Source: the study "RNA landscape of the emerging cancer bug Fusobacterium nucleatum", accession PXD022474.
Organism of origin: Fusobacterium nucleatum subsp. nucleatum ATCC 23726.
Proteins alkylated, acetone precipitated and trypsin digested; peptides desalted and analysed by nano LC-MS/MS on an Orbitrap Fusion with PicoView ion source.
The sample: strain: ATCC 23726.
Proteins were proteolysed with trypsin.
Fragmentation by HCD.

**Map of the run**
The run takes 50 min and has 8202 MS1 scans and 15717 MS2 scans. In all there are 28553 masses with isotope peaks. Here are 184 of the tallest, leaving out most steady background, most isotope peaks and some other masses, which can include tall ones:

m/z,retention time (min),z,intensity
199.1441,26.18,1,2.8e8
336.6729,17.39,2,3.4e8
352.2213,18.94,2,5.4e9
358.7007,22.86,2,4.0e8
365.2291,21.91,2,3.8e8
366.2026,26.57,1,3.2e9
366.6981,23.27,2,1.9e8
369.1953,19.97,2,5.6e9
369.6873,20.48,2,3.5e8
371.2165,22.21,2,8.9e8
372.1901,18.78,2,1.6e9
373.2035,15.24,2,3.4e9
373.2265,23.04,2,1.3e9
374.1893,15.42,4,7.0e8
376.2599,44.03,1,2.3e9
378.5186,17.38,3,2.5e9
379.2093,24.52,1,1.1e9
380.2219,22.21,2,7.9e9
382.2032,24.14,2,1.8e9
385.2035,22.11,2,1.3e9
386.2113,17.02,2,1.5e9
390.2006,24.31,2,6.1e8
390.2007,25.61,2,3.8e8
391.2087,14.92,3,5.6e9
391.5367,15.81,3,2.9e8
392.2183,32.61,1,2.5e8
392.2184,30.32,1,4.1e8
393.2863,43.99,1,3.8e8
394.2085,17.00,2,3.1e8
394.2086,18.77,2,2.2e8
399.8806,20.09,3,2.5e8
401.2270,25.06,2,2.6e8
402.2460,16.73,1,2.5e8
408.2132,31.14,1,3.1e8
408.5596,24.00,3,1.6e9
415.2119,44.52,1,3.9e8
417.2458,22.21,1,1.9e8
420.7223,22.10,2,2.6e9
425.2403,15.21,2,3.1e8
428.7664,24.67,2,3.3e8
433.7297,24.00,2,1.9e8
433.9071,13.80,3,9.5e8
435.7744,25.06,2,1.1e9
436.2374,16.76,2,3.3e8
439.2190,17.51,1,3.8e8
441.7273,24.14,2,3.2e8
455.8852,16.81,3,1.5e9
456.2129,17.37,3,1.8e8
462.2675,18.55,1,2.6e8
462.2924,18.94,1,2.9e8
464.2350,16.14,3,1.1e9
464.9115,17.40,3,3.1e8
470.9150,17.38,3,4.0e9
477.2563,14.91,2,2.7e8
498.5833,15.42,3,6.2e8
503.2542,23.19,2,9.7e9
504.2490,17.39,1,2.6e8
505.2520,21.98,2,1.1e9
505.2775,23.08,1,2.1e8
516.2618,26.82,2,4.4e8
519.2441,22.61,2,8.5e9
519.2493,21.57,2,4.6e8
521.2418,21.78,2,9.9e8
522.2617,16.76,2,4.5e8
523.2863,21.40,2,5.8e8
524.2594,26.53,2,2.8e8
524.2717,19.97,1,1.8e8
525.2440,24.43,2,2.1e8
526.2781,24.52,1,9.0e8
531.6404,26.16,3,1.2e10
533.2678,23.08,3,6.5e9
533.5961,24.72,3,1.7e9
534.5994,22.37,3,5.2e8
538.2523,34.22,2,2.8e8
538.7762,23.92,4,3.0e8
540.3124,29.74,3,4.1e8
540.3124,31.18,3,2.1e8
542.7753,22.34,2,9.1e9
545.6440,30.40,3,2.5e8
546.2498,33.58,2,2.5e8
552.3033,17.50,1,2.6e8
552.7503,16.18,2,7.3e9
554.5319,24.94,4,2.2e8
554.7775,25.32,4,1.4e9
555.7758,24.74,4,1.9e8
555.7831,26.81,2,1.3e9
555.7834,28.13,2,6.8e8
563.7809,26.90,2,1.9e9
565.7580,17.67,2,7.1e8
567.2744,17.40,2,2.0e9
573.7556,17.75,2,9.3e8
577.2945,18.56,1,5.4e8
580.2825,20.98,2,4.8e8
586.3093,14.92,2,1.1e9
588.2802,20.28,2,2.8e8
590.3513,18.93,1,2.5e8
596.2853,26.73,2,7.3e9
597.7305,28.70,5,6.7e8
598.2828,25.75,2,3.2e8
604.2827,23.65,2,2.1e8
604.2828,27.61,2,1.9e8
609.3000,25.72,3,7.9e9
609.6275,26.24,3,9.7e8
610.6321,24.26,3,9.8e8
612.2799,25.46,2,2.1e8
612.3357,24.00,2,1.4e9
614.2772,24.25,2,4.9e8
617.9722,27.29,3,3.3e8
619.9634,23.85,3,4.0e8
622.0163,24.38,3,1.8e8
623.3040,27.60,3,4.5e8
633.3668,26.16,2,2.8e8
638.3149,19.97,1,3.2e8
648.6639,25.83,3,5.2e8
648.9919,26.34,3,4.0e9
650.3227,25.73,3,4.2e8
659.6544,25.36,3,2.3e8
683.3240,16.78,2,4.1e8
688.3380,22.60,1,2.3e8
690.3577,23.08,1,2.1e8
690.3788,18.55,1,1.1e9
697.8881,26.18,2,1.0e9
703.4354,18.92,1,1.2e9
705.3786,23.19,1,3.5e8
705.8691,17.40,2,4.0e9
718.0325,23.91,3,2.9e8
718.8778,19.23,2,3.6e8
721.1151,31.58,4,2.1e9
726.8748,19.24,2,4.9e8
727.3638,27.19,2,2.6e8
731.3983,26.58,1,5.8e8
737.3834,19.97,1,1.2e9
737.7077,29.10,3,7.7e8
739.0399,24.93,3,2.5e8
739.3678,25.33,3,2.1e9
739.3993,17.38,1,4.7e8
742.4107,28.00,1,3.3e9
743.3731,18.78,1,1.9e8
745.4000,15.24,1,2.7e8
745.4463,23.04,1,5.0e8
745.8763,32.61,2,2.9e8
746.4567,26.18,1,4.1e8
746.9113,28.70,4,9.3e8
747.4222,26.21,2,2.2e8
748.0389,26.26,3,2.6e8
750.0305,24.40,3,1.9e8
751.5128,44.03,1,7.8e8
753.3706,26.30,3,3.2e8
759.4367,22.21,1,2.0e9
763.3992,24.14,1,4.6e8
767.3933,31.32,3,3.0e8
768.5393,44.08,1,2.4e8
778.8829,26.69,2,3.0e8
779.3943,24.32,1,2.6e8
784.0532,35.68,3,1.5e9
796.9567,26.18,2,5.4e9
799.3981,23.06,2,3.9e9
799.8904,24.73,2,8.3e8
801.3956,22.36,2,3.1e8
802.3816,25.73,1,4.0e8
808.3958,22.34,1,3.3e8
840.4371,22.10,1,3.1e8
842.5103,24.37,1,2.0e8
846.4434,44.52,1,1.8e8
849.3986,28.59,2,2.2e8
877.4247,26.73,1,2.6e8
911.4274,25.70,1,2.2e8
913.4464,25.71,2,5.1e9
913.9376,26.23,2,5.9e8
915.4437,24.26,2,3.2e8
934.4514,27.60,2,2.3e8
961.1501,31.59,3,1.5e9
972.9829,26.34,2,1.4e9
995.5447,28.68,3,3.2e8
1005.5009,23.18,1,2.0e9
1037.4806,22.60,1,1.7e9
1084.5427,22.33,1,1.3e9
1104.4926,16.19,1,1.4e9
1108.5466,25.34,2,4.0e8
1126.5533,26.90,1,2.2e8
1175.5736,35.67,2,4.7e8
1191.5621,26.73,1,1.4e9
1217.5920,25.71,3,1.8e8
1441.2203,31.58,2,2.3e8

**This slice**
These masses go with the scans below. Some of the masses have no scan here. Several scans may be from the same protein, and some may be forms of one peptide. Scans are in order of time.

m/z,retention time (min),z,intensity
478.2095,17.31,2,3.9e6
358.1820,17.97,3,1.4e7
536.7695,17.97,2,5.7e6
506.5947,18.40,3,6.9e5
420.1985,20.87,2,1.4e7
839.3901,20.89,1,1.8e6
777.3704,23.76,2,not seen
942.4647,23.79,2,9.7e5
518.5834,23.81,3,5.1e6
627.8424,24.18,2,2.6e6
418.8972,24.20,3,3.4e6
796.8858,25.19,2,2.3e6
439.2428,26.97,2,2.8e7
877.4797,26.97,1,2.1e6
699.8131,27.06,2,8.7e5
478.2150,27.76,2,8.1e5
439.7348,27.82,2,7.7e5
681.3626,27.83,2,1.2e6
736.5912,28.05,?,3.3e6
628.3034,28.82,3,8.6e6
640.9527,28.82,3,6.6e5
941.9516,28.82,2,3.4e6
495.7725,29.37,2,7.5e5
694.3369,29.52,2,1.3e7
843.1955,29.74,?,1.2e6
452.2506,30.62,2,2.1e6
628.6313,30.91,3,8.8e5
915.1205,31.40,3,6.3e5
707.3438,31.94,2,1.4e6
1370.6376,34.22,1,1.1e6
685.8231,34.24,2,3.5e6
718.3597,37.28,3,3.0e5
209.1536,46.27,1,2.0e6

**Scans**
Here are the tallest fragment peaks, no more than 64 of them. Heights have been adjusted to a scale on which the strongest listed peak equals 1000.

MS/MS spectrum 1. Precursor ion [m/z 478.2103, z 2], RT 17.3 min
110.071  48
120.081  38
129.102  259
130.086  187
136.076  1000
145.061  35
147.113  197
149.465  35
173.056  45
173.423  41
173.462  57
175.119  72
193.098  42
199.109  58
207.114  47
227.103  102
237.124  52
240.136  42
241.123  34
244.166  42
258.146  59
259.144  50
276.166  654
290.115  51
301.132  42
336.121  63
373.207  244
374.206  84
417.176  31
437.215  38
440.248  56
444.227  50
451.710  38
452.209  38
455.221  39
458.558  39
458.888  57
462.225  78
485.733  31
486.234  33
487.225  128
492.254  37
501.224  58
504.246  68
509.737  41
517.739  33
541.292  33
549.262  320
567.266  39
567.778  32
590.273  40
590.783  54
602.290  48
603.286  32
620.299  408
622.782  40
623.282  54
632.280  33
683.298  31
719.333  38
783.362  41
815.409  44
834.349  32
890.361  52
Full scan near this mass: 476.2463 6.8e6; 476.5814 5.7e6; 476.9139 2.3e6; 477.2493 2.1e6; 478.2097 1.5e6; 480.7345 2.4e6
Fragment annotation: 175.12 is y1; 276.17 is y2; 549.26 is y5; 620.30 is y6; 783.36 is y7; 173.06 is b2; 336.12 is b3; 602.29 is y6-H2O; 145.06 is a2; 136.08 is imm Y
Top hit: DGYASADTR (99%)
From: Serine protease (FN1950, Q8R6D6)

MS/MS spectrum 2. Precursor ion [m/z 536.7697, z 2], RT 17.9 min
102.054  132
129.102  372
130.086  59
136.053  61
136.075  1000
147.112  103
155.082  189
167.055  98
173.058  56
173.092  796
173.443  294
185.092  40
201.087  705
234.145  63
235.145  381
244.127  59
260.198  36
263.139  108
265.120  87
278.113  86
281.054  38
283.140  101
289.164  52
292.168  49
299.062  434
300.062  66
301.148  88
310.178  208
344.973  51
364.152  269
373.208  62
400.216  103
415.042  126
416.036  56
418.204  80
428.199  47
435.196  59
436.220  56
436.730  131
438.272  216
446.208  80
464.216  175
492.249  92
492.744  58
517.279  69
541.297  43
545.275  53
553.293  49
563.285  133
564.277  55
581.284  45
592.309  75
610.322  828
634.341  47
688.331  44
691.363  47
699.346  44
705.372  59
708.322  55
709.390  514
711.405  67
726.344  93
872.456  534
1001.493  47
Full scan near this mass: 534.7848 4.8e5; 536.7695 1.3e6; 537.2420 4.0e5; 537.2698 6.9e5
Fragment annotation: 147.11 is y1; 310.18 is y2; 438.27 is y3; 553.29 is y4; 610.32 is y5; 709.39 is y6; 872.46 is y7; 436.73 is y7^2+; 1001.49 is y8; 201.09 is b2; 364.15 is b3; 129.10 is y1-H2O; 130.09 is y1-NH3; 292.17 is y2-H2O; 592.31 is y5-H2O; 492.25 is y8-H2O^2+; 492.74 is y8-NH3^2+; 173.09 is a2; 235.15 is int(YV-CO); 244.13 is int(DK); 263.14 is int(YV); 400.22 is int(VGDK); 464.22 is int(GDKY); 102.05 is imm E; 136.08 is imm Y
Top hit: AEYVGDKYK (99%)
From: Serine protease (FN1950, Q8R6D6)

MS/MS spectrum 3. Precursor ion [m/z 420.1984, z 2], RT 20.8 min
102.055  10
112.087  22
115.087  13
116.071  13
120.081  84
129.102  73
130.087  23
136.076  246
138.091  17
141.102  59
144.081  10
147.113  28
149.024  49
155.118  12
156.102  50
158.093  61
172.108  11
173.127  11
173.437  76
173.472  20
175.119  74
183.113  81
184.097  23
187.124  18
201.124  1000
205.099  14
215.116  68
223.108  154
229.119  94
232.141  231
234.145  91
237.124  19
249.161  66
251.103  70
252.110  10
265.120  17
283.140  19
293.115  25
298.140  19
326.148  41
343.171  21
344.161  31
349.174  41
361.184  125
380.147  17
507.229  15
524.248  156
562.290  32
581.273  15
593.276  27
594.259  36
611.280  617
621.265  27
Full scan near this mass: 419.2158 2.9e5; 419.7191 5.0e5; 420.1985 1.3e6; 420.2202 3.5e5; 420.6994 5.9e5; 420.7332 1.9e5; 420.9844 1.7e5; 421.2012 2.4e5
Fragment annotation: 175.12 is y1; 232.14 is y2; 361.18 is y3; 524.25 is y4; 611.28 is y5; 229.12 is b2; 158.09 is y1-NH3; 215.12 is y2-NH3; 343.17 is y3-H2O; 344.16 is y3-NH3; 593.28 is y5-H2O; 594.26 is y5-NH3; 298.14 is b3-H2O; 201.12 is a2; 223.11 is int(SY-CO); 251.10 is int(SY); 265.12 is int(YE-CO); 293.12 is int(YE); 380.15 is int(SYE); 102.06 is imm E; 112.09 is imm R-NH3; 136.08 is imm Y
Top hit: DLSYEGR (99%)
From: Serine protease (FN1950, Q8R6D6)

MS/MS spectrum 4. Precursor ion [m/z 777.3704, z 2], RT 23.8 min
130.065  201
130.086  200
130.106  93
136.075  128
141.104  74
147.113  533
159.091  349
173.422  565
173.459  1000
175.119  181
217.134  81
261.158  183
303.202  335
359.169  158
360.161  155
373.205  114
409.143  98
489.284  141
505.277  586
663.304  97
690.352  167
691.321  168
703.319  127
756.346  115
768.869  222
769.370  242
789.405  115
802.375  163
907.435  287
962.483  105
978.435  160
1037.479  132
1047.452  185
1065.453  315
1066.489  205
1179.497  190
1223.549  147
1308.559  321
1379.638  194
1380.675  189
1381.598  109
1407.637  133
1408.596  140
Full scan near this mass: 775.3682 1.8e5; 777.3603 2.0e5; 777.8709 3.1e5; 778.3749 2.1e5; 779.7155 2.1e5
Fragment annotation: 147.11 is y1; 303.20 is y3; 489.28 is y4; 691.32 is b6; 978.44 is b9; 1065.45 is b10; 1308.56 is b12; 1407.64 is b13; 130.09 is y1-NH3; 1379.64 is y13-H2O; 1047.45 is b10-H2O; 768.87 is precursor-NH3^2+; 159.09 is imm W; 769.37 is precursor-NH3^2+ isotope
Top hit: RGSFNESEASWGVK (90%)
From: Serine protease (FN1950, Q8R6D6)

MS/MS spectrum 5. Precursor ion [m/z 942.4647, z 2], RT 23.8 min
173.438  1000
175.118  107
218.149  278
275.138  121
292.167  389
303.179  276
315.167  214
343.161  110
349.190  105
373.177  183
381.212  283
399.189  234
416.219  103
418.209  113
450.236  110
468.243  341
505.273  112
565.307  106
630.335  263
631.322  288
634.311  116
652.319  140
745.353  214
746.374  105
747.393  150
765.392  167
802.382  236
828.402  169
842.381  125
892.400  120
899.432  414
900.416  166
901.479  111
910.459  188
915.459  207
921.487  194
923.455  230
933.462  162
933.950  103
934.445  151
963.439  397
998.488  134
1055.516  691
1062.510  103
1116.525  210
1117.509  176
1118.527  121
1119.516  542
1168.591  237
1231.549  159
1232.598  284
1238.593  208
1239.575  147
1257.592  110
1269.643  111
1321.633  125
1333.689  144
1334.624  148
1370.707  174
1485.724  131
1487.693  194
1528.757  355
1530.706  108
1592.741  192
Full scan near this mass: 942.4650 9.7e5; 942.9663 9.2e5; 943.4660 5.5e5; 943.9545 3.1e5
Fragment annotation: 218.15 is y2; 381.21 is y3; 468.24 is y4; 745.35 is y6; 892.40 is y7; 963.44 is y8; 1062.51 is y9; 1119.52 is y10; 1232.60 is y11; 1592.74 is y15; 292.17 is b2; 349.19 is b3; 450.24 is b4; 652.32 is b6; 921.49 is b9; 899.43 is y8-CH4SO; 1055.52 is y10-CH4SO; 1269.64 is y12-CH4SO; 1528.76 is y15-CH4SO; 275.14 is b2-NH3; 634.31 is b6-H2O; 747.39 is b7-H2O; 1485.72 is b14-H2O; 933.46 is precursor-H2O^2+; 933.95 is precursor-NH3^2+; 934.45 is precursor-NH3^2+ isotope
Top hit: YKGTTTLGVAM[Oxidation]NYSYAK (99%)
From: Serine protease (FN1950, Q8R6D6)

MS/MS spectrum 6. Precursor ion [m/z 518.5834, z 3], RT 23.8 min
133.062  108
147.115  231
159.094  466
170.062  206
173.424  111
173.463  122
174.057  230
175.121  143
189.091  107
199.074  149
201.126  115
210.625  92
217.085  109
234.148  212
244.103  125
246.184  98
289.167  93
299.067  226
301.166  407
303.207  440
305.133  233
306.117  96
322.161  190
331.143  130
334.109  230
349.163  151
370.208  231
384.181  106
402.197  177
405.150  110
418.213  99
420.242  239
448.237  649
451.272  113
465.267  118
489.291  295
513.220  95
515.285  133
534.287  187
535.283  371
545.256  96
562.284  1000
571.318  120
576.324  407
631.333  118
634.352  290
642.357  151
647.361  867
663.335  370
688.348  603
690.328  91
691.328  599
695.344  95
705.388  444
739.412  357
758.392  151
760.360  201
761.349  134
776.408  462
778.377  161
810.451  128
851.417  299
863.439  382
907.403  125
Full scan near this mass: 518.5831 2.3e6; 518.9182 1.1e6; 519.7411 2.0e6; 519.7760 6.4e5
Same neutral mass as scan 4, in a different charge state and at about the same time. The peaks in common include that scan's b6, y1, y3 and y4.
Fragment annotation: 147.12 is y1; 246.18 is y2; 303.21 is y3; 489.29 is y4; 576.32 is y5; 647.36 is y6; 776.41 is y7; 863.44 is y8; 301.17 is b3; 448.24 is b4; 562.28 is b5; 691.33 is b6; 907.40 is b8; 758.39 is y7-H2O; 690.33 is y13-H2O^2+; 545.26 is b5-NH3; 760.36 is b7-H2O; 420.24 is a4; 534.29 is a5; 663.34 is a6; 189.09 is int(ES-CO); 199.07 is int(ES-H2O); 217.09 is int(ES); 331.14 is int(SWG); 159.09 is imm W
Top hit: RGSFNESEASWGVK (99%)
From: Serine protease (FN1950, Q8R6D6)

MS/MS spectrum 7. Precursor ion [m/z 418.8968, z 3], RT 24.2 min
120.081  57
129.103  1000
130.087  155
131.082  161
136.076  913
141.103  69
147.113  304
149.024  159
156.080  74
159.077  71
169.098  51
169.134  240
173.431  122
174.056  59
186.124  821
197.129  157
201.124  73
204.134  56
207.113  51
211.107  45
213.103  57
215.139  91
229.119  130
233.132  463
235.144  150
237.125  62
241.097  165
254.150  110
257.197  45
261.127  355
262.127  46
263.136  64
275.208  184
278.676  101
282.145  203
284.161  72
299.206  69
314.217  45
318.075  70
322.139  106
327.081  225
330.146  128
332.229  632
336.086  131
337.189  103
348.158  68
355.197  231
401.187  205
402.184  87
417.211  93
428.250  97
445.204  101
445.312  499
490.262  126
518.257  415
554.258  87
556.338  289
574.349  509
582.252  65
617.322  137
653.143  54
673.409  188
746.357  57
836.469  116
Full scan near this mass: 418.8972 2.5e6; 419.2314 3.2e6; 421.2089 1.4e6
Fragment annotation: 147.11 is y1; 275.21 is y2; 332.23 is y3; 445.31 is y4; 574.35 is y5; 261.13 is b2; 348.16 is b3; 582.25 is b5; 129.10 is y1-H2O; 130.09 is y1-NH3; 257.20 is y2-H2O; 314.22 is y3-H2O; 556.34 is y5-H2O; 278.68 is y5-H2O^2+; 197.13 is b2-CH4SO; 284.16 is b3-CH4SO; 330.15 is b3-H2O; 355.20 is b4-CH4SO; 401.19 is b4-H2O; 518.26 is b5-CH4SO; 233.13 is a2; 131.08 is int(SA-CO); 159.08 is int(SA); 186.12 is int(GK); 201.12 is int(LS); 211.11 is int(VE-H2O); 229.12 is int(VE); 299.21 is int(IGK); 322.14 is int(SAY); 428.25 is int(EIGK); 136.08 is imm Y
Top hit: M[Oxidation]LSAYVEIGKK (85%); or M[Oxidation]LSAYVELGKK (15%)
From: Serine protease (FN1950, Q8R6D6)

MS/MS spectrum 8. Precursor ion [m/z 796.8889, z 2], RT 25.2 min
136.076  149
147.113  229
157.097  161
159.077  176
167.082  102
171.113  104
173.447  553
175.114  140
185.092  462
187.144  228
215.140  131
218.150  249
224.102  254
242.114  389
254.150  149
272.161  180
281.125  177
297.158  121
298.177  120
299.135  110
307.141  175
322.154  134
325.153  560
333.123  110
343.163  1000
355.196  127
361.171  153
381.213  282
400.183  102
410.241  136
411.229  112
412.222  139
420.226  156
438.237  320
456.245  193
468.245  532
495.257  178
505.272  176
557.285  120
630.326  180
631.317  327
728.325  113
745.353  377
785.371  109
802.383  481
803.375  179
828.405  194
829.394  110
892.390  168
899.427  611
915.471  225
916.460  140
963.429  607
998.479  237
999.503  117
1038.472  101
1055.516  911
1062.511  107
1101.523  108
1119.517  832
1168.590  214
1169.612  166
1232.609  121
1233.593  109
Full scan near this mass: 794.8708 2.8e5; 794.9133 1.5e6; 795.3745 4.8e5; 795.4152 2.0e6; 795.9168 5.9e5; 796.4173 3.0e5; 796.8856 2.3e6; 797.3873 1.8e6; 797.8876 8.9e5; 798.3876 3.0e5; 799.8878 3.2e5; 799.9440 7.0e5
Relative to scan 5, this peptide measures about 291.15 Da lighter. Shared peaks include scan 5's y3, y4, y6, y7, y8, y9, y10 and y11. Shifted by that mass: that scan's b6 to 361.17 (b4 here).
Fragment annotation: 147.11 is y1; 218.15 is y2; 381.21 is y3; 468.25 is y4; 631.32 is y5; 745.35 is y6; 892.39 is y7; 963.43 is y8; 1062.51 is y9; 1119.52 is y10; 1232.61 is y11; 159.08 is b2; 361.17 is b4; 728.33 is y6-NH3; 899.43 is y8-CH4SO; 1055.52 is y10-CH4SO; 1101.52 is y10-H2O; 242.11 is b3-H2O; 343.16 is b4-H2O; 456.25 is b5-H2O; 254.15 is int(TLG-H2O); 272.16 is int(TLG); 333.12 is int(AM[Oxidation]N); 136.08 is imm Y
Top hit: GTTTLGVAM[Oxidation]NYSYAK (99%)
From: Serine protease (FN1950, Q8R6D6)

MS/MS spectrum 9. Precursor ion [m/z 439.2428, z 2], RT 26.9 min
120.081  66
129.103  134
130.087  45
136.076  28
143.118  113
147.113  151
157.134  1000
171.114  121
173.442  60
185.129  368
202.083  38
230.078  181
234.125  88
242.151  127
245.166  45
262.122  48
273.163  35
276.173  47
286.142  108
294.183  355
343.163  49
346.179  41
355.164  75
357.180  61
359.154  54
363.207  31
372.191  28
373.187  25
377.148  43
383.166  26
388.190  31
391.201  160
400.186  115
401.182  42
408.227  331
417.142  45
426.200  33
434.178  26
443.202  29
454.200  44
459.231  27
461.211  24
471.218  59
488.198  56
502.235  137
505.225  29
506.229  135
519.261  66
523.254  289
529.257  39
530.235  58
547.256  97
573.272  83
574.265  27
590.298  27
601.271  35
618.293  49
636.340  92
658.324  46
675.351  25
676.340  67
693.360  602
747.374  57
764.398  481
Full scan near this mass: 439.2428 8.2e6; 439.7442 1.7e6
Fragment annotation: 147.11 is y1; 294.18 is y2; 408.23 is y3; 523.25 is y4; 636.34 is y5; 693.36 is y6; 764.40 is y7; 185.13 is b2; 242.15 is b3; 129.10 is y1-H2O; 130.09 is y1-NH3; 276.17 is y2-H2O; 391.20 is y3-NH3; 506.23 is y4-NH3; 675.35 is y6-H2O; 676.34 is y6-NH3; 747.37 is y7-NH3; 157.13 is a2; 143.12 is int(GL-CO); 171.11 is int(GL); 202.08 is int(DN-CO); 230.08 is int(DN); 234.13 is int(NF-CO); 262.12 is int(NF); 286.14 is int(GLD); 343.16 is int(LDN); 357.18 is int(AGLD); 377.15 is int(DNF); 400.19 is int(GLDN); 120.08 is imm F
Top hit: LAGLDNFK (99%)
From: Serine protease (FN1950, Q8R6D6)

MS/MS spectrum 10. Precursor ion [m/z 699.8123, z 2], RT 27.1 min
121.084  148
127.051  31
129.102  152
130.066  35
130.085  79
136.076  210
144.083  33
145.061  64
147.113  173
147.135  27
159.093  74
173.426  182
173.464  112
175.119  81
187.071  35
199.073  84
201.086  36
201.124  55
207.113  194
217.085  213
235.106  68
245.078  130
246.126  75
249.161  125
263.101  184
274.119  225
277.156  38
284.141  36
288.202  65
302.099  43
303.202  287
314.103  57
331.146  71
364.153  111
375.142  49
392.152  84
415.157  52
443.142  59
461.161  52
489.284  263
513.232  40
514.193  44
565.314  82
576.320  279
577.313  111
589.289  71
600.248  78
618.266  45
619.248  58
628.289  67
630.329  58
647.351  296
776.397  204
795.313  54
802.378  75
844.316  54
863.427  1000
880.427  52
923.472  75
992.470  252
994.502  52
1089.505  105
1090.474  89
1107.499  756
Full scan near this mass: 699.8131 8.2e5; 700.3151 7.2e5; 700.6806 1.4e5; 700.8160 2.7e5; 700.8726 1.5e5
Fragment annotation: 147.11 is y1; 303.20 is y3; 489.28 is y4; 576.32 is y5; 647.35 is y6; 776.40 is y7; 863.43 is y8; 992.47 is y9; 1107.50 is y10; 145.06 is b2; 129.10 is y1-H2O; 130.09 is y1-NH3; 630.33 is y6-NH3; 1090.47 is y10-NH3; 127.05 is b2-H2O; 274.12 is b3-H2O; 199.07 is int(ES-H2O); 201.09 is int(EA); 207.11 is int(SF-CO); 217.09 is int(ES); 235.11 is int(SF); 245.08 is int(DE); 263.10 is int(FD); 159.09 is imm W
Top hit: GSFDESEASWGVK (99%)
From: Serine protease (FN1950, Q8R6D6) (or a close relative)

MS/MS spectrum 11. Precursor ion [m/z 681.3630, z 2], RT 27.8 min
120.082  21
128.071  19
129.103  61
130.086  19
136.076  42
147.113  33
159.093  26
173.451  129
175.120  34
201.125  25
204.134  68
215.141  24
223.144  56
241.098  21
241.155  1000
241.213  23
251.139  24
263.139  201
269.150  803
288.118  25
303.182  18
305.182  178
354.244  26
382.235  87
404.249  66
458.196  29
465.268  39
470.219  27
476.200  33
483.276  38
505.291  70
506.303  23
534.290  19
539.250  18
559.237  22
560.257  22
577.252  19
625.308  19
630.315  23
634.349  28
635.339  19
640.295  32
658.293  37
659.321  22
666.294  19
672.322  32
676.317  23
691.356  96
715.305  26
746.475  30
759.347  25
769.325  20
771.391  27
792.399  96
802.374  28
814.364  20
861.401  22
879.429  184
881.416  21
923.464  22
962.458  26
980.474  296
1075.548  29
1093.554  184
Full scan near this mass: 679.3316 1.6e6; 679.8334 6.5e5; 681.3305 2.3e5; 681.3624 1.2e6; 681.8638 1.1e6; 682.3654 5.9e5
Fragment annotation: 147.11 is y1; 204.13 is y2; 305.18 is y3; 404.25 is y4; 505.29 is y5; 634.35 is y6; 691.36 is y7; 792.40 is y8; 879.43 is y9; 980.47 is y10; 1093.55 is y11; 269.15 is b2; 382.24 is b3; 483.28 is b4; 129.10 is y1-H2O; 130.09 is y1-NH3; 962.46 is y10-H2O; 1075.55 is y11-H2O; 251.14 is b2-H2O; 465.27 is b4-H2O; 128.07 is a1; 241.16 is a2; 354.24 is a3; 288.12 is int(TGE)
Top hit: [Delta:H(2)C(2)]-ELLTSTGETVTGK (85%); or anything else (15%)
From: Serine protease (FN1950, Q8R6D6)

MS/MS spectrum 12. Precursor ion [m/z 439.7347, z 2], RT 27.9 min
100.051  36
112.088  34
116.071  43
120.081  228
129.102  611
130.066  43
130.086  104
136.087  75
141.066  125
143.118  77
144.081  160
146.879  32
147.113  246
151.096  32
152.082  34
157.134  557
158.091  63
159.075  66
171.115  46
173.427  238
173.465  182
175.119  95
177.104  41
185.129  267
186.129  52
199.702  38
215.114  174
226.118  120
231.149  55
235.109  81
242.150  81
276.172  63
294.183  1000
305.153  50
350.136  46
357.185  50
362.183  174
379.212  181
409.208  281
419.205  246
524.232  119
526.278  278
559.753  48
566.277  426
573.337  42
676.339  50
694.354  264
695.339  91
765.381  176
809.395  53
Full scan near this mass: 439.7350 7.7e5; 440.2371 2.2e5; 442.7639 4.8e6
Against scan 9, the neutral mass is about 0.98 Da heavier. Shared peaks include that scan's b2, b3, y1 and y2. Shifted by that mass: scan 9's y3 to 409.21, y4 to 524.23, y6 to 694.35, y7 to 765.38.
Fragment annotation: 147.11 is y1; 294.18 is y2; 409.21 is y3; 524.23 is y4; 694.35 is y6; 765.38 is y7; 185.13 is b2; 242.15 is b3; 129.10 is y1-H2O; 130.09 is y1-NH3; 276.17 is y2-H2O; 676.34 is y6-H2O; 157.13 is a2; 143.12 is int(GL-CO); 171.12 is int(GL); 120.08 is imm F
Top hit: LAGLDN[Deamidated]FK (99%)
From: Serine protease (FN1950, Q8R6D6)

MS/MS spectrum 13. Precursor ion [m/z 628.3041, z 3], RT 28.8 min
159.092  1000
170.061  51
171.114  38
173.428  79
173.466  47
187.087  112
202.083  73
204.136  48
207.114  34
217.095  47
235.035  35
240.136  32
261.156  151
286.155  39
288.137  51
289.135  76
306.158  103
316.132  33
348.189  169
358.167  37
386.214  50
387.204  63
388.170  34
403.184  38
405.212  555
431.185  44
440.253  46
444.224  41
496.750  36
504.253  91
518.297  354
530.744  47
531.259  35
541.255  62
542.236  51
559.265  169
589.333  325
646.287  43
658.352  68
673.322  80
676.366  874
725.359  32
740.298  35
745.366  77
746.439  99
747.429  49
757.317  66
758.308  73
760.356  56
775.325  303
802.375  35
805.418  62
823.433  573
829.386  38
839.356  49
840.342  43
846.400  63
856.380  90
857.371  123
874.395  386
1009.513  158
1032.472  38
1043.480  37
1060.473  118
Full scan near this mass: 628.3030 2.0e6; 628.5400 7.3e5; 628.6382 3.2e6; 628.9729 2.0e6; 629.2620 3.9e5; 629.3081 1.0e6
Fragment annotation: 204.14 is y2; 261.16 is y3; 348.19 is y4; 405.21 is y5; 518.30 is y6; 589.33 is y7; 676.37 is y8; 823.43 is y9; 1009.51 is y10; 202.08 is b2; 444.22 is b4; 646.29 is b6; 775.33 is b7; 388.17 is b7^2+; 874.40 is b8; 1060.47 is b9; 530.74 is b9^2+; 387.20 is y5-H2O; 658.35 is y8-H2O; 805.42 is y9-H2O; 496.75 is y10-NH3^2+; 757.32 is b7-H2O; 856.38 is b8-H2O; 857.37 is b8-NH3; 846.40 is a8; 171.11 is int(IG); 286.16 is int(VW); 159.09 is imm W
Top hit: NSNKDSEVWFSAIGSGGK (99%)
From: Serine protease (FN1950, Q8R6D6)

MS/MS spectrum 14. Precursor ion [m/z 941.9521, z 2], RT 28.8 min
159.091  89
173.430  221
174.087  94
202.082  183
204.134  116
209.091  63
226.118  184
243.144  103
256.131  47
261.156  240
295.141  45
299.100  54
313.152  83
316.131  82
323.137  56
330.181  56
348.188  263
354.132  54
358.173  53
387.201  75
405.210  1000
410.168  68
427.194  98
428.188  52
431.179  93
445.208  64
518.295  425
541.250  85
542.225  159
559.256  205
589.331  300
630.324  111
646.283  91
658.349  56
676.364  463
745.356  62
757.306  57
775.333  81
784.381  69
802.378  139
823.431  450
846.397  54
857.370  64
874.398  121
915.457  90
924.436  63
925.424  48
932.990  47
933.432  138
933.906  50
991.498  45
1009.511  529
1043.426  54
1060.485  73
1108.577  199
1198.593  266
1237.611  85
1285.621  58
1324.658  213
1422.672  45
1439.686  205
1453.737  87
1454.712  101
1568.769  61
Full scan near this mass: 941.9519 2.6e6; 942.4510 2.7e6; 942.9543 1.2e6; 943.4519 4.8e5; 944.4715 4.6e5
The same neutral mass as scan 13, at another charge and at about the same time. Recurring here: that scan's y3, y4, y5, y6, y7, y8, y9 and y10.
Fragment annotation: 204.13 is y2; 261.16 is y3; 348.19 is y4; 405.21 is y5; 518.30 is y6; 589.33 is y7; 676.36 is y8; 823.43 is y9; 1009.51 is y10; 1108.58 is y11; 1237.61 is y12; 1324.66 is y13; 1439.69 is y14; 784.38 is y15^2+; 202.08 is b2; 316.13 is b3; 559.26 is b5; 646.28 is b6; 775.33 is b7; 874.40 is b8; 1060.49 is b9; 243.14 is y3-H2O; 330.18 is y4-H2O; 387.20 is y5-H2O; 658.35 is y8-H2O; 991.50 is y10-H2O; 1422.67 is y14-NH3; 299.10 is b3-NH3; 427.19 is b4-NH3; 542.23 is b5-NH3; 757.31 is b7-H2O; 857.37 is b8-NH3; 1043.43 is b9-NH3; 174.09 is a2; 846.40 is a8; 933.43 is precursor-NH3^2+; 358.17 is int(NKD); 431.18 is int(DSEV); 445.21 is int(SNKD); 159.09 is imm W
Top hit: NSNKDSEVWFSAIGSGGK (99%)
From: Serine protease (FN1950, Q8R6D6)

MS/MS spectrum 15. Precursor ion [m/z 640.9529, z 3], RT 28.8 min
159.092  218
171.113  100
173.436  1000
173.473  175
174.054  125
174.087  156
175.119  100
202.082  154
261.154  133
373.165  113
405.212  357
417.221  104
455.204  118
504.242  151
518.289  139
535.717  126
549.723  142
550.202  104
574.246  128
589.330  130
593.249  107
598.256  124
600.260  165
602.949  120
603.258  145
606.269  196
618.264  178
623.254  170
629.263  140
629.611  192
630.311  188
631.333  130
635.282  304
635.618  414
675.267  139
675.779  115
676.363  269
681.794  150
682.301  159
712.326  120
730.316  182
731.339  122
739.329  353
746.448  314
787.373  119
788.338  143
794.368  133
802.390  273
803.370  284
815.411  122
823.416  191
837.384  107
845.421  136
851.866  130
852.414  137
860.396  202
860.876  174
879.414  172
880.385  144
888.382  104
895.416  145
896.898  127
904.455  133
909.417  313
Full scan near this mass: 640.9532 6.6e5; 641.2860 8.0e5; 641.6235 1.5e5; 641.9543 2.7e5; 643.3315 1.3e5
Compared with scan 13, the neutral mass is about 37.95 Da heavier. Shared peaks include scan 13's b2, y3, y5, y6, y7, y8 and y9.
Fragment annotation: 261.15 is y3; 405.21 is y5; 518.29 is y6; 589.33 is y7; 676.36 is y8; 823.42 is y9; 681.79 is y13^2+; 739.33 is y14^2+; 803.37 is y15^2+; 860.40 is y16^2+; 202.08 is b2; 623.25 is b10^2+; 730.32 is y14-H2O^2+; 794.37 is y15-H2O^2+; 851.87 is y16-NH3^2+; 629.26 is b6-NH3; 174.09 is a2; 635.28 is precursor-NH3^3+; 159.09 is imm W; 635.62 is precursor-NH3^3+ isotope; 682.30 is y13^2+ isotope
Top hit: NSNKDSEVWFSAIGSGGK plus a calcium ion in place of two protons (+37.947 Da), site not determined (90%)
From: Serine protease (FN1950, Q8R6D6)

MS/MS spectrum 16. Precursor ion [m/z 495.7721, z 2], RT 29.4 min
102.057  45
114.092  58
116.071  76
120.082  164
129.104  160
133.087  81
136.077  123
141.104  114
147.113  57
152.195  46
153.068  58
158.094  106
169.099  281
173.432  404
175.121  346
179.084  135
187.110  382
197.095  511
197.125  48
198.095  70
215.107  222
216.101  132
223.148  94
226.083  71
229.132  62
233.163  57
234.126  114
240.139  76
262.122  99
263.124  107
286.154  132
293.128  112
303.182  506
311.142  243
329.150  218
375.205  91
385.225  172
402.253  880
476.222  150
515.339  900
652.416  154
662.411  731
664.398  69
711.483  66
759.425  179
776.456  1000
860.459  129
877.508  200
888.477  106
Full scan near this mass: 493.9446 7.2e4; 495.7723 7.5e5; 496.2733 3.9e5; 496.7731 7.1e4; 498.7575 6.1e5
Fragment annotation: 175.12 is y1; 303.18 is y3; 402.25 is y4; 515.34 is y5; 662.41 is y6; 776.46 is y7; 877.51 is y8; 215.11 is b2; 329.15 is b3; 476.22 is b4; 158.09 is y1-NH3; 229.13 is y2-NH3; 286.15 is y3-NH3; 385.23 is y4-NH3; 759.43 is y7-NH3; 197.10 is b2-H2O; 311.14 is b3-H2O; 187.11 is a2; 216.10 is int(TN); 234.13 is int(NF-CO); 262.12 is int(NF); 120.08 is imm F
Top hit: [Acetyl]-ATNFLVGAR (90%)
From: Serine protease (FN1950, Q8R6D6)

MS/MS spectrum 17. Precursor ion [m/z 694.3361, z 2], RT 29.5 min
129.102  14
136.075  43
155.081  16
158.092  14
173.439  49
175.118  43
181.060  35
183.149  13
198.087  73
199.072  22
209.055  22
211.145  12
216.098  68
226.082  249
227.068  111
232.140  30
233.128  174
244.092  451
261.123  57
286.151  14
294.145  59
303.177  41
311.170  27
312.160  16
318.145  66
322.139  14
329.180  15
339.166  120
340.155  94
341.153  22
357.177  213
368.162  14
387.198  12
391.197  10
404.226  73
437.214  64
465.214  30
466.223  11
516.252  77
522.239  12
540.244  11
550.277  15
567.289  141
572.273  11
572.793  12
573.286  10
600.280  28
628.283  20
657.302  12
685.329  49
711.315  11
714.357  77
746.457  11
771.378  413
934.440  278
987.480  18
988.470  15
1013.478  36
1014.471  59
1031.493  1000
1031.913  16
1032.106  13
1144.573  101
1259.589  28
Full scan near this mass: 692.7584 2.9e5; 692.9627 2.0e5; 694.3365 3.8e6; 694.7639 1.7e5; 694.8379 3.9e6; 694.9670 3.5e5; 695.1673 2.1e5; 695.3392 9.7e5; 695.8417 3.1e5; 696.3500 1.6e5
Fragment annotation: 175.12 is y1; 232.14 is y2; 303.18 is y3; 404.23 is y4; 567.29 is y5; 714.36 is y6; 771.38 is y7; 934.44 is y8; 1031.49 is y9; 516.25 is y9^2+; 1144.57 is y10; 572.79 is y10^2+; 244.09 is b2; 357.18 is b3; 158.09 is y1-NH3; 286.15 is y3-NH3; 387.20 is y4-NH3; 1013.48 is y9-H2O; 1014.47 is y9-NH3; 226.08 is b2-H2O; 227.07 is b2-NH3; 339.17 is b3-H2O; 216.10 is a2; 329.18 is a3; 685.33 is precursor-H2O^2+; 183.15 is int(LP-CO); 211.15 is int(LP); 233.13 is int(PY-CO); 261.12 is int(PY); 318.15 is int(PYG); 368.16 is int(YGF); 465.21 is int(PYGF); 136.08 is imm Y
Top hit: QDLPYGFYTAGR (99%)
From: Serine protease (FN1950, Q8R6D6)

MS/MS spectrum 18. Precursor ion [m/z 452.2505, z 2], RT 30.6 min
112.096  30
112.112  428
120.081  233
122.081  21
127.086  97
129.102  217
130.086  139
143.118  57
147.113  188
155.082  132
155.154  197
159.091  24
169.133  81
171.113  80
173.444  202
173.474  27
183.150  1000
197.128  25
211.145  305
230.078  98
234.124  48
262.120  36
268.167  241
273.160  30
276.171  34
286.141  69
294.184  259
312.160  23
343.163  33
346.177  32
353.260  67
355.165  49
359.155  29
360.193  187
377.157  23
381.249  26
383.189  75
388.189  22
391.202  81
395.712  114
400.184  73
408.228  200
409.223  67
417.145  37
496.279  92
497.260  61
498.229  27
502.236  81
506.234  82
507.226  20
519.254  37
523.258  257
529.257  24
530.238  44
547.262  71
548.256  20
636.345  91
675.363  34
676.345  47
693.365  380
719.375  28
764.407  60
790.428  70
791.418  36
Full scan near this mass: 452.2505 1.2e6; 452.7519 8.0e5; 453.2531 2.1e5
Compared with scan 9, this peptide measures about 26.02 Da heavier. The peaks in common include that scan's y1, y2, y3, y4, y5, y6 and y7. Moved by the same mass: that scan's b2 to 211.15, b3 to 268.17.
Fragment annotation: 147.11 is y1; 294.18 is y2; 408.23 is y3; 523.26 is y4; 636.35 is y5; 693.37 is y6; 764.41 is y7; 211.15 is b2; 268.17 is b3; 381.25 is b4; 496.28 is b5; 129.10 is y1-H2O; 130.09 is y1-NH3; 276.17 is y2-H2O; 391.20 is y3-NH3; 506.23 is y4-NH3; 675.36 is y6-H2O; 676.35 is y6-NH3; 112.11 is a1; 183.15 is a2; 353.26 is a4; 143.12 is int(GL-CO); 171.11 is int(GL); 230.08 is int(DN); 234.12 is int(NF-CO); 262.12 is int(NF); 286.14 is int(GLD); 343.16 is int(LDN); 400.18 is int(GLDN); 120.08 is imm F
Top hit: [Delta:H(2)C(2)]-LAGLDNFK (80%); or anything else (20%)
From: Serine protease (FN1950, Q8R6D6), if the peptide is right

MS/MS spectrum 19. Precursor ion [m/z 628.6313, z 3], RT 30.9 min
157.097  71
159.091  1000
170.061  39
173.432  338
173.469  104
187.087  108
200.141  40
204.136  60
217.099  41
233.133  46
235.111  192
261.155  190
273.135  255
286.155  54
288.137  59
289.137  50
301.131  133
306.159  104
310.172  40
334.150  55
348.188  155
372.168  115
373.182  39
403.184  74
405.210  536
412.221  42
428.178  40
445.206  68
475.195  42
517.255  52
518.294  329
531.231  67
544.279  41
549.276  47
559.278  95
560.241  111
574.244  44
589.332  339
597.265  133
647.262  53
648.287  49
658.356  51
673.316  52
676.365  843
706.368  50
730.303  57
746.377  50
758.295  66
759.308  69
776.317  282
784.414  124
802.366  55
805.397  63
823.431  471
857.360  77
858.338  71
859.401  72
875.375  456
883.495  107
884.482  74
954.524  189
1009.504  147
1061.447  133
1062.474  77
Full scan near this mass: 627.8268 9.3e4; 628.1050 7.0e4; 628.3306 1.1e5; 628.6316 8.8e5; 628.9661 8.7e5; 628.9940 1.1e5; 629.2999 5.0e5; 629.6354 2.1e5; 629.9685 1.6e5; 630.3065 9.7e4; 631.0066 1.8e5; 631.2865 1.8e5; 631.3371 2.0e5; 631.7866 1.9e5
Relative to scan 13, the neutral mass is about 0.98 Da heavier. Recurring here: scan 13's y3, y4, y5, y6, y7, y8, y9 and y10. Shifted by that mass: that scan's b4 to 445.21, b6 to 647.26, b7 to 776.32, b8 to 875.38, b9 to 1061.45.
Fragment annotation: 204.14 is y2; 261.16 is y3; 348.19 is y4; 405.21 is y5; 518.29 is y6; 589.33 is y7; 676.37 is y8; 823.43 is y9; 412.22 is y9^2+; 1009.50 is y10; 445.21 is b4; 560.24 is b5; 647.26 is b6; 776.32 is b7; 875.38 is b8; 1061.45 is b9; 531.23 is b9^2+; 648.29 is b11^2+; 658.36 is y8-H2O; 428.18 is b4-NH3; 758.30 is b7-H2O; 857.36 is b8-H2O; 858.34 is b8-NH3; 286.16 is int(VW); 159.09 is imm W
Top hit: N[Deamidated]SNKDSEVWFSAIGSGGK (50%); or NSN[Deamidated]KDSEVWFSAIGSGGK (45%)
From: Serine protease (FN1950, Q8R6D6)

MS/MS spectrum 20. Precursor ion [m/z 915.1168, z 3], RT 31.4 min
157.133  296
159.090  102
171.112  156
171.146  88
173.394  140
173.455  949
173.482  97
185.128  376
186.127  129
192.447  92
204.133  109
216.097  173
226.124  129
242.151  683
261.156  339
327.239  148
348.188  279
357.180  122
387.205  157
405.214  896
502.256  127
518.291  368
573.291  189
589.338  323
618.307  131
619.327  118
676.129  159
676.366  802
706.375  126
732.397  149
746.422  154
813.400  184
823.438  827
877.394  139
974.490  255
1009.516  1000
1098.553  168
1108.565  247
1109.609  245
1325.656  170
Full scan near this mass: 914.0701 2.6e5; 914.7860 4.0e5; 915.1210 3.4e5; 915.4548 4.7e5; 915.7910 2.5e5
Fragment annotation: 204.13 is y2; 261.16 is y3; 348.19 is y4; 405.21 is y5; 518.29 is y6; 589.34 is y7; 676.37 is y8; 823.44 is y9; 1009.52 is y10; 1108.57 is y11; 619.33 is y12^2+; 185.13 is b2; 242.15 is b3; 974.49 is b9; 387.21 is y5-H2O; 157.13 is a2; 171.11 is int(GL); 357.18 is int(AGLD); 159.09 is imm W
Top hit: LAGLDNFKN[Deamidated]SNKDSEVWFSAIGSGGK selected as M+1 (35%); or LAGLDN[Deamidated]FKNSNKDSEVWFSAIGSGGK selected as M+1 (30%); or LAGLDNFKNSN[Deamidated]KDSEVWFSAIGSGGK selected as M+1 (20%)
From: Serine protease (FN1950, Q8R6D6)

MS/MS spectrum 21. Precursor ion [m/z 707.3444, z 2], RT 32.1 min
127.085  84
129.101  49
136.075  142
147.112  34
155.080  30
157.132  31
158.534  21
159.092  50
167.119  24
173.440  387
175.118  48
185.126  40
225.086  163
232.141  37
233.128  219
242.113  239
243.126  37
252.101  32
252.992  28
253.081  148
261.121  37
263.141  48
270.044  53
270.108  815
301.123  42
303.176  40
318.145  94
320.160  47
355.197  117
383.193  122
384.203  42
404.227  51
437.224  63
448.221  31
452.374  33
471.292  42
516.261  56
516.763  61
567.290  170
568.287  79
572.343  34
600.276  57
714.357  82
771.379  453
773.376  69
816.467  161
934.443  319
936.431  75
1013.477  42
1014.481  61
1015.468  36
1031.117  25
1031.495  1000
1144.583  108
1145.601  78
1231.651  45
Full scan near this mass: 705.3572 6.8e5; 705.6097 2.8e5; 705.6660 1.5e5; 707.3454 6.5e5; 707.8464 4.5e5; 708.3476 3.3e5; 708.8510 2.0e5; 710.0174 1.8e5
Against scan 17, this peptide measures about 26.02 Da heavier. Recurring here: scan 17's y3, y4, y5, y6, y7, y8, y9 and y10. Moved by the same mass: that scan's b2 to 270.11, b3 to 383.19.
Fragment annotation: 175.12 is y1; 232.14 is y2; 303.18 is y3; 404.23 is y4; 567.29 is y5; 714.36 is y6; 771.38 is y7; 934.44 is y8; 1031.50 is y9; 1144.58 is y10; 155.08 is b1; 270.11 is b2; 383.19 is b3; 1013.48 is y9-H2O; 1014.48 is y9-NH3; 252.10 is b2-H2O; 253.08 is b2-NH3; 127.09 is a1; 242.11 is a2; 355.20 is a3; 233.13 is int(PY-CO); 261.12 is int(PY); 318.15 is int(PYG); 136.08 is imm Y
Top hit: [Delta:H(2)C(2)]-QDLPYGFYTAGR (85%); or anything else (15%)
From: Serine protease (FN1950, Q8R6D6)

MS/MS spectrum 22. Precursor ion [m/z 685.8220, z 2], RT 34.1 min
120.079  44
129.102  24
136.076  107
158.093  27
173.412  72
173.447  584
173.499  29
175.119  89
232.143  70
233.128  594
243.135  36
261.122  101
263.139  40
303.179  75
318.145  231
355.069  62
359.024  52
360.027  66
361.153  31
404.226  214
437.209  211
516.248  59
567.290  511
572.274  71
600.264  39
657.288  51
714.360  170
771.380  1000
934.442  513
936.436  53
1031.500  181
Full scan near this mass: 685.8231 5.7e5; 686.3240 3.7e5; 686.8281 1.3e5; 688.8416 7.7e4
Against scan 17, the neutral mass is about 17.03 Da lighter. Recurring here: scan 17's y3, y4, y5, y6, y7, y8, y9 and y9^2+.
Fragment annotation: 175.12 is y1; 232.14 is y2; 303.18 is y3; 404.23 is y4; 567.29 is y5; 714.36 is y6; 771.38 is y7; 934.44 is y8; 1031.50 is y9; 516.25 is y9^2+; 437.21 is b4; 600.26 is b5; 657.29 is b6; 158.09 is y1-NH3; 572.27 is a5; 233.13 is int(PY-CO); 261.12 is int(PY); 318.15 is int(PYG); 120.08 is imm F; 136.08 is imm Y
Top hit: [Gln->pyro-Glu]-QDLPYGFYTAGR (99%)
From: Serine protease (FN1950, Q8R6D6)

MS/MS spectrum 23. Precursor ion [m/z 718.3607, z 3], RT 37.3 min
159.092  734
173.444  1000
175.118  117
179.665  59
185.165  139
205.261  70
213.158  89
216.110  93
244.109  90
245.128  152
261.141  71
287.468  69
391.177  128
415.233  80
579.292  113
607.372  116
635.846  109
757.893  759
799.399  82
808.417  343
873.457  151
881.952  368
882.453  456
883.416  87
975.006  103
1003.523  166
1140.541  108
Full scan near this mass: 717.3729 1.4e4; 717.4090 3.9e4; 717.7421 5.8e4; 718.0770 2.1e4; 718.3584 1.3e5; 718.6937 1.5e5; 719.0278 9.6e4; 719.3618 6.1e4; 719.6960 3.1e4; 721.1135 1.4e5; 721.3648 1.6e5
Fragment annotation: 175.12 is y1; 607.37 is y4; 579.29 is y9^2+; 757.89 is y12^2+; 808.42 is y13^2+; 881.95 is y14^2+; 391.18 is b3; 883.42 is b7; 1140.54 is y9-NH3; 244.11 is int(GW); 245.13 is int(PF); 415.23 is int(PFIG); 159.09 is imm W; 882.45 is y14^2+ isotope
Top hit: FGWFTPFIGYSQDYLRR (99%)
From: Serine protease (FN1950, Q8R6D6)

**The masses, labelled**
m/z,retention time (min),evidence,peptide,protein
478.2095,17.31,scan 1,DGYASADTR,Serine protease (Q8R6D6)
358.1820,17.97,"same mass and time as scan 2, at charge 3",AEYVGDKYK,Serine protease (Q8R6D6)
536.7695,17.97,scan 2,AEYVGDKYK,Serine protease (Q8R6D6)
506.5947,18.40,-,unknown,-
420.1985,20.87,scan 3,DLSYEGR,Serine protease (Q8R6D6)
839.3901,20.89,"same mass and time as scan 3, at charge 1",DLSYEGR,Serine protease (Q8R6D6)
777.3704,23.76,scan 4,RGSFNESEASWGVK,Serine protease (Q8R6D6)
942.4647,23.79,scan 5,YKGTTTLGVAM[Oxidation]NYSYAK,Serine protease (Q8R6D6)
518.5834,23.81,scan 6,RGSFNESEASWGVK,Serine protease (Q8R6D6)
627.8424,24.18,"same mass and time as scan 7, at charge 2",M[Oxidation]LSAYVEIGKK,Serine protease (Q8R6D6)
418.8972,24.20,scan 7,M[Oxidation]LSAYVEIGKK,Serine protease (Q8R6D6)
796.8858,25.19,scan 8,GTTTLGVAM[Oxidation]NYSYAK,Serine protease (Q8R6D6)
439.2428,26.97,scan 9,LAGLDNFK,Serine protease (Q8R6D6)
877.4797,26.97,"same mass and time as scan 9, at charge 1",LAGLDNFK,Serine protease (Q8R6D6)
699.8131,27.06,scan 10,GSFDESEASWGVK,Serine protease (Q8R6D6) (or a close relative)
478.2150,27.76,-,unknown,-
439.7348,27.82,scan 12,LAGLDN[Deamidated]FK,Serine protease (Q8R6D6)
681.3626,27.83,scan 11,[Delta:H(2)C(2)]-ELLTSTGETVTGK,Serine protease (Q8R6D6)
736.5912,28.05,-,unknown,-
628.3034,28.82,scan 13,NSNKDSEVWFSAIGSGGK,Serine protease (Q8R6D6)
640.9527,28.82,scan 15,"NSNKDSEVWFSAIGSGGK, carrying a calcium ion in place of two protons (+37.947 Da) at an undetermined site",Serine protease (Q8R6D6)
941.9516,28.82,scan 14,NSNKDSEVWFSAIGSGGK,Serine protease (Q8R6D6)
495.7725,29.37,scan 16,[Acetyl]-ATNFLVGAR,Serine protease (Q8R6D6)
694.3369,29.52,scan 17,QDLPYGFYTAGR,Serine protease (Q8R6D6)
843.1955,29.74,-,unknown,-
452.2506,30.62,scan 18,[Delta:H(2)C(2)]-LAGLDNFK (uncertain),"Serine protease (Q8R6D6), if the peptide is right"
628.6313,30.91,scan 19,N[Deamidated]SNKDSEVWFSAIGSGGK (site uncertain),Serine protease (Q8R6D6)
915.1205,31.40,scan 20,LAGLDNFKN[Deamidated]SNKDSEVWFSAIGSGGK selected as M+1 (uncertain),Serine protease (Q8R6D6)
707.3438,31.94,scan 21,[Delta:H(2)C(2)]-QDLPYGFYTAGR,Serine protease (Q8R6D6)
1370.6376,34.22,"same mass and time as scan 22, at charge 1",[Gln->pyro-Glu]-QDLPYGFYTAGR,Serine protease (Q8R6D6)
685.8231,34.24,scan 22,[Gln->pyro-Glu]-QDLPYGFYTAGR,Serine protease (Q8R6D6)
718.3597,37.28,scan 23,FGWFTPFIGYSQDYLRR,Serine protease (Q8R6D6)
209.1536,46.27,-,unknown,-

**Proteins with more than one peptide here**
- Scans 1, 2, 3, 4, 5, 6, 7, 8, 9, 10, 11, 12, 13, 14, 15, 16, 17, 19, 20, 21, 22 and 23: 15 peptides of Serine protease (FN1950, Q8R6D6). These scans cover residues 651-676, 680-688, 700-716, 739-750, 763-775, 782-822, 830-847 and 862-868 of its 930 residues. 1 of the peptides could also come from a close relative. Scan 18 may belong here too.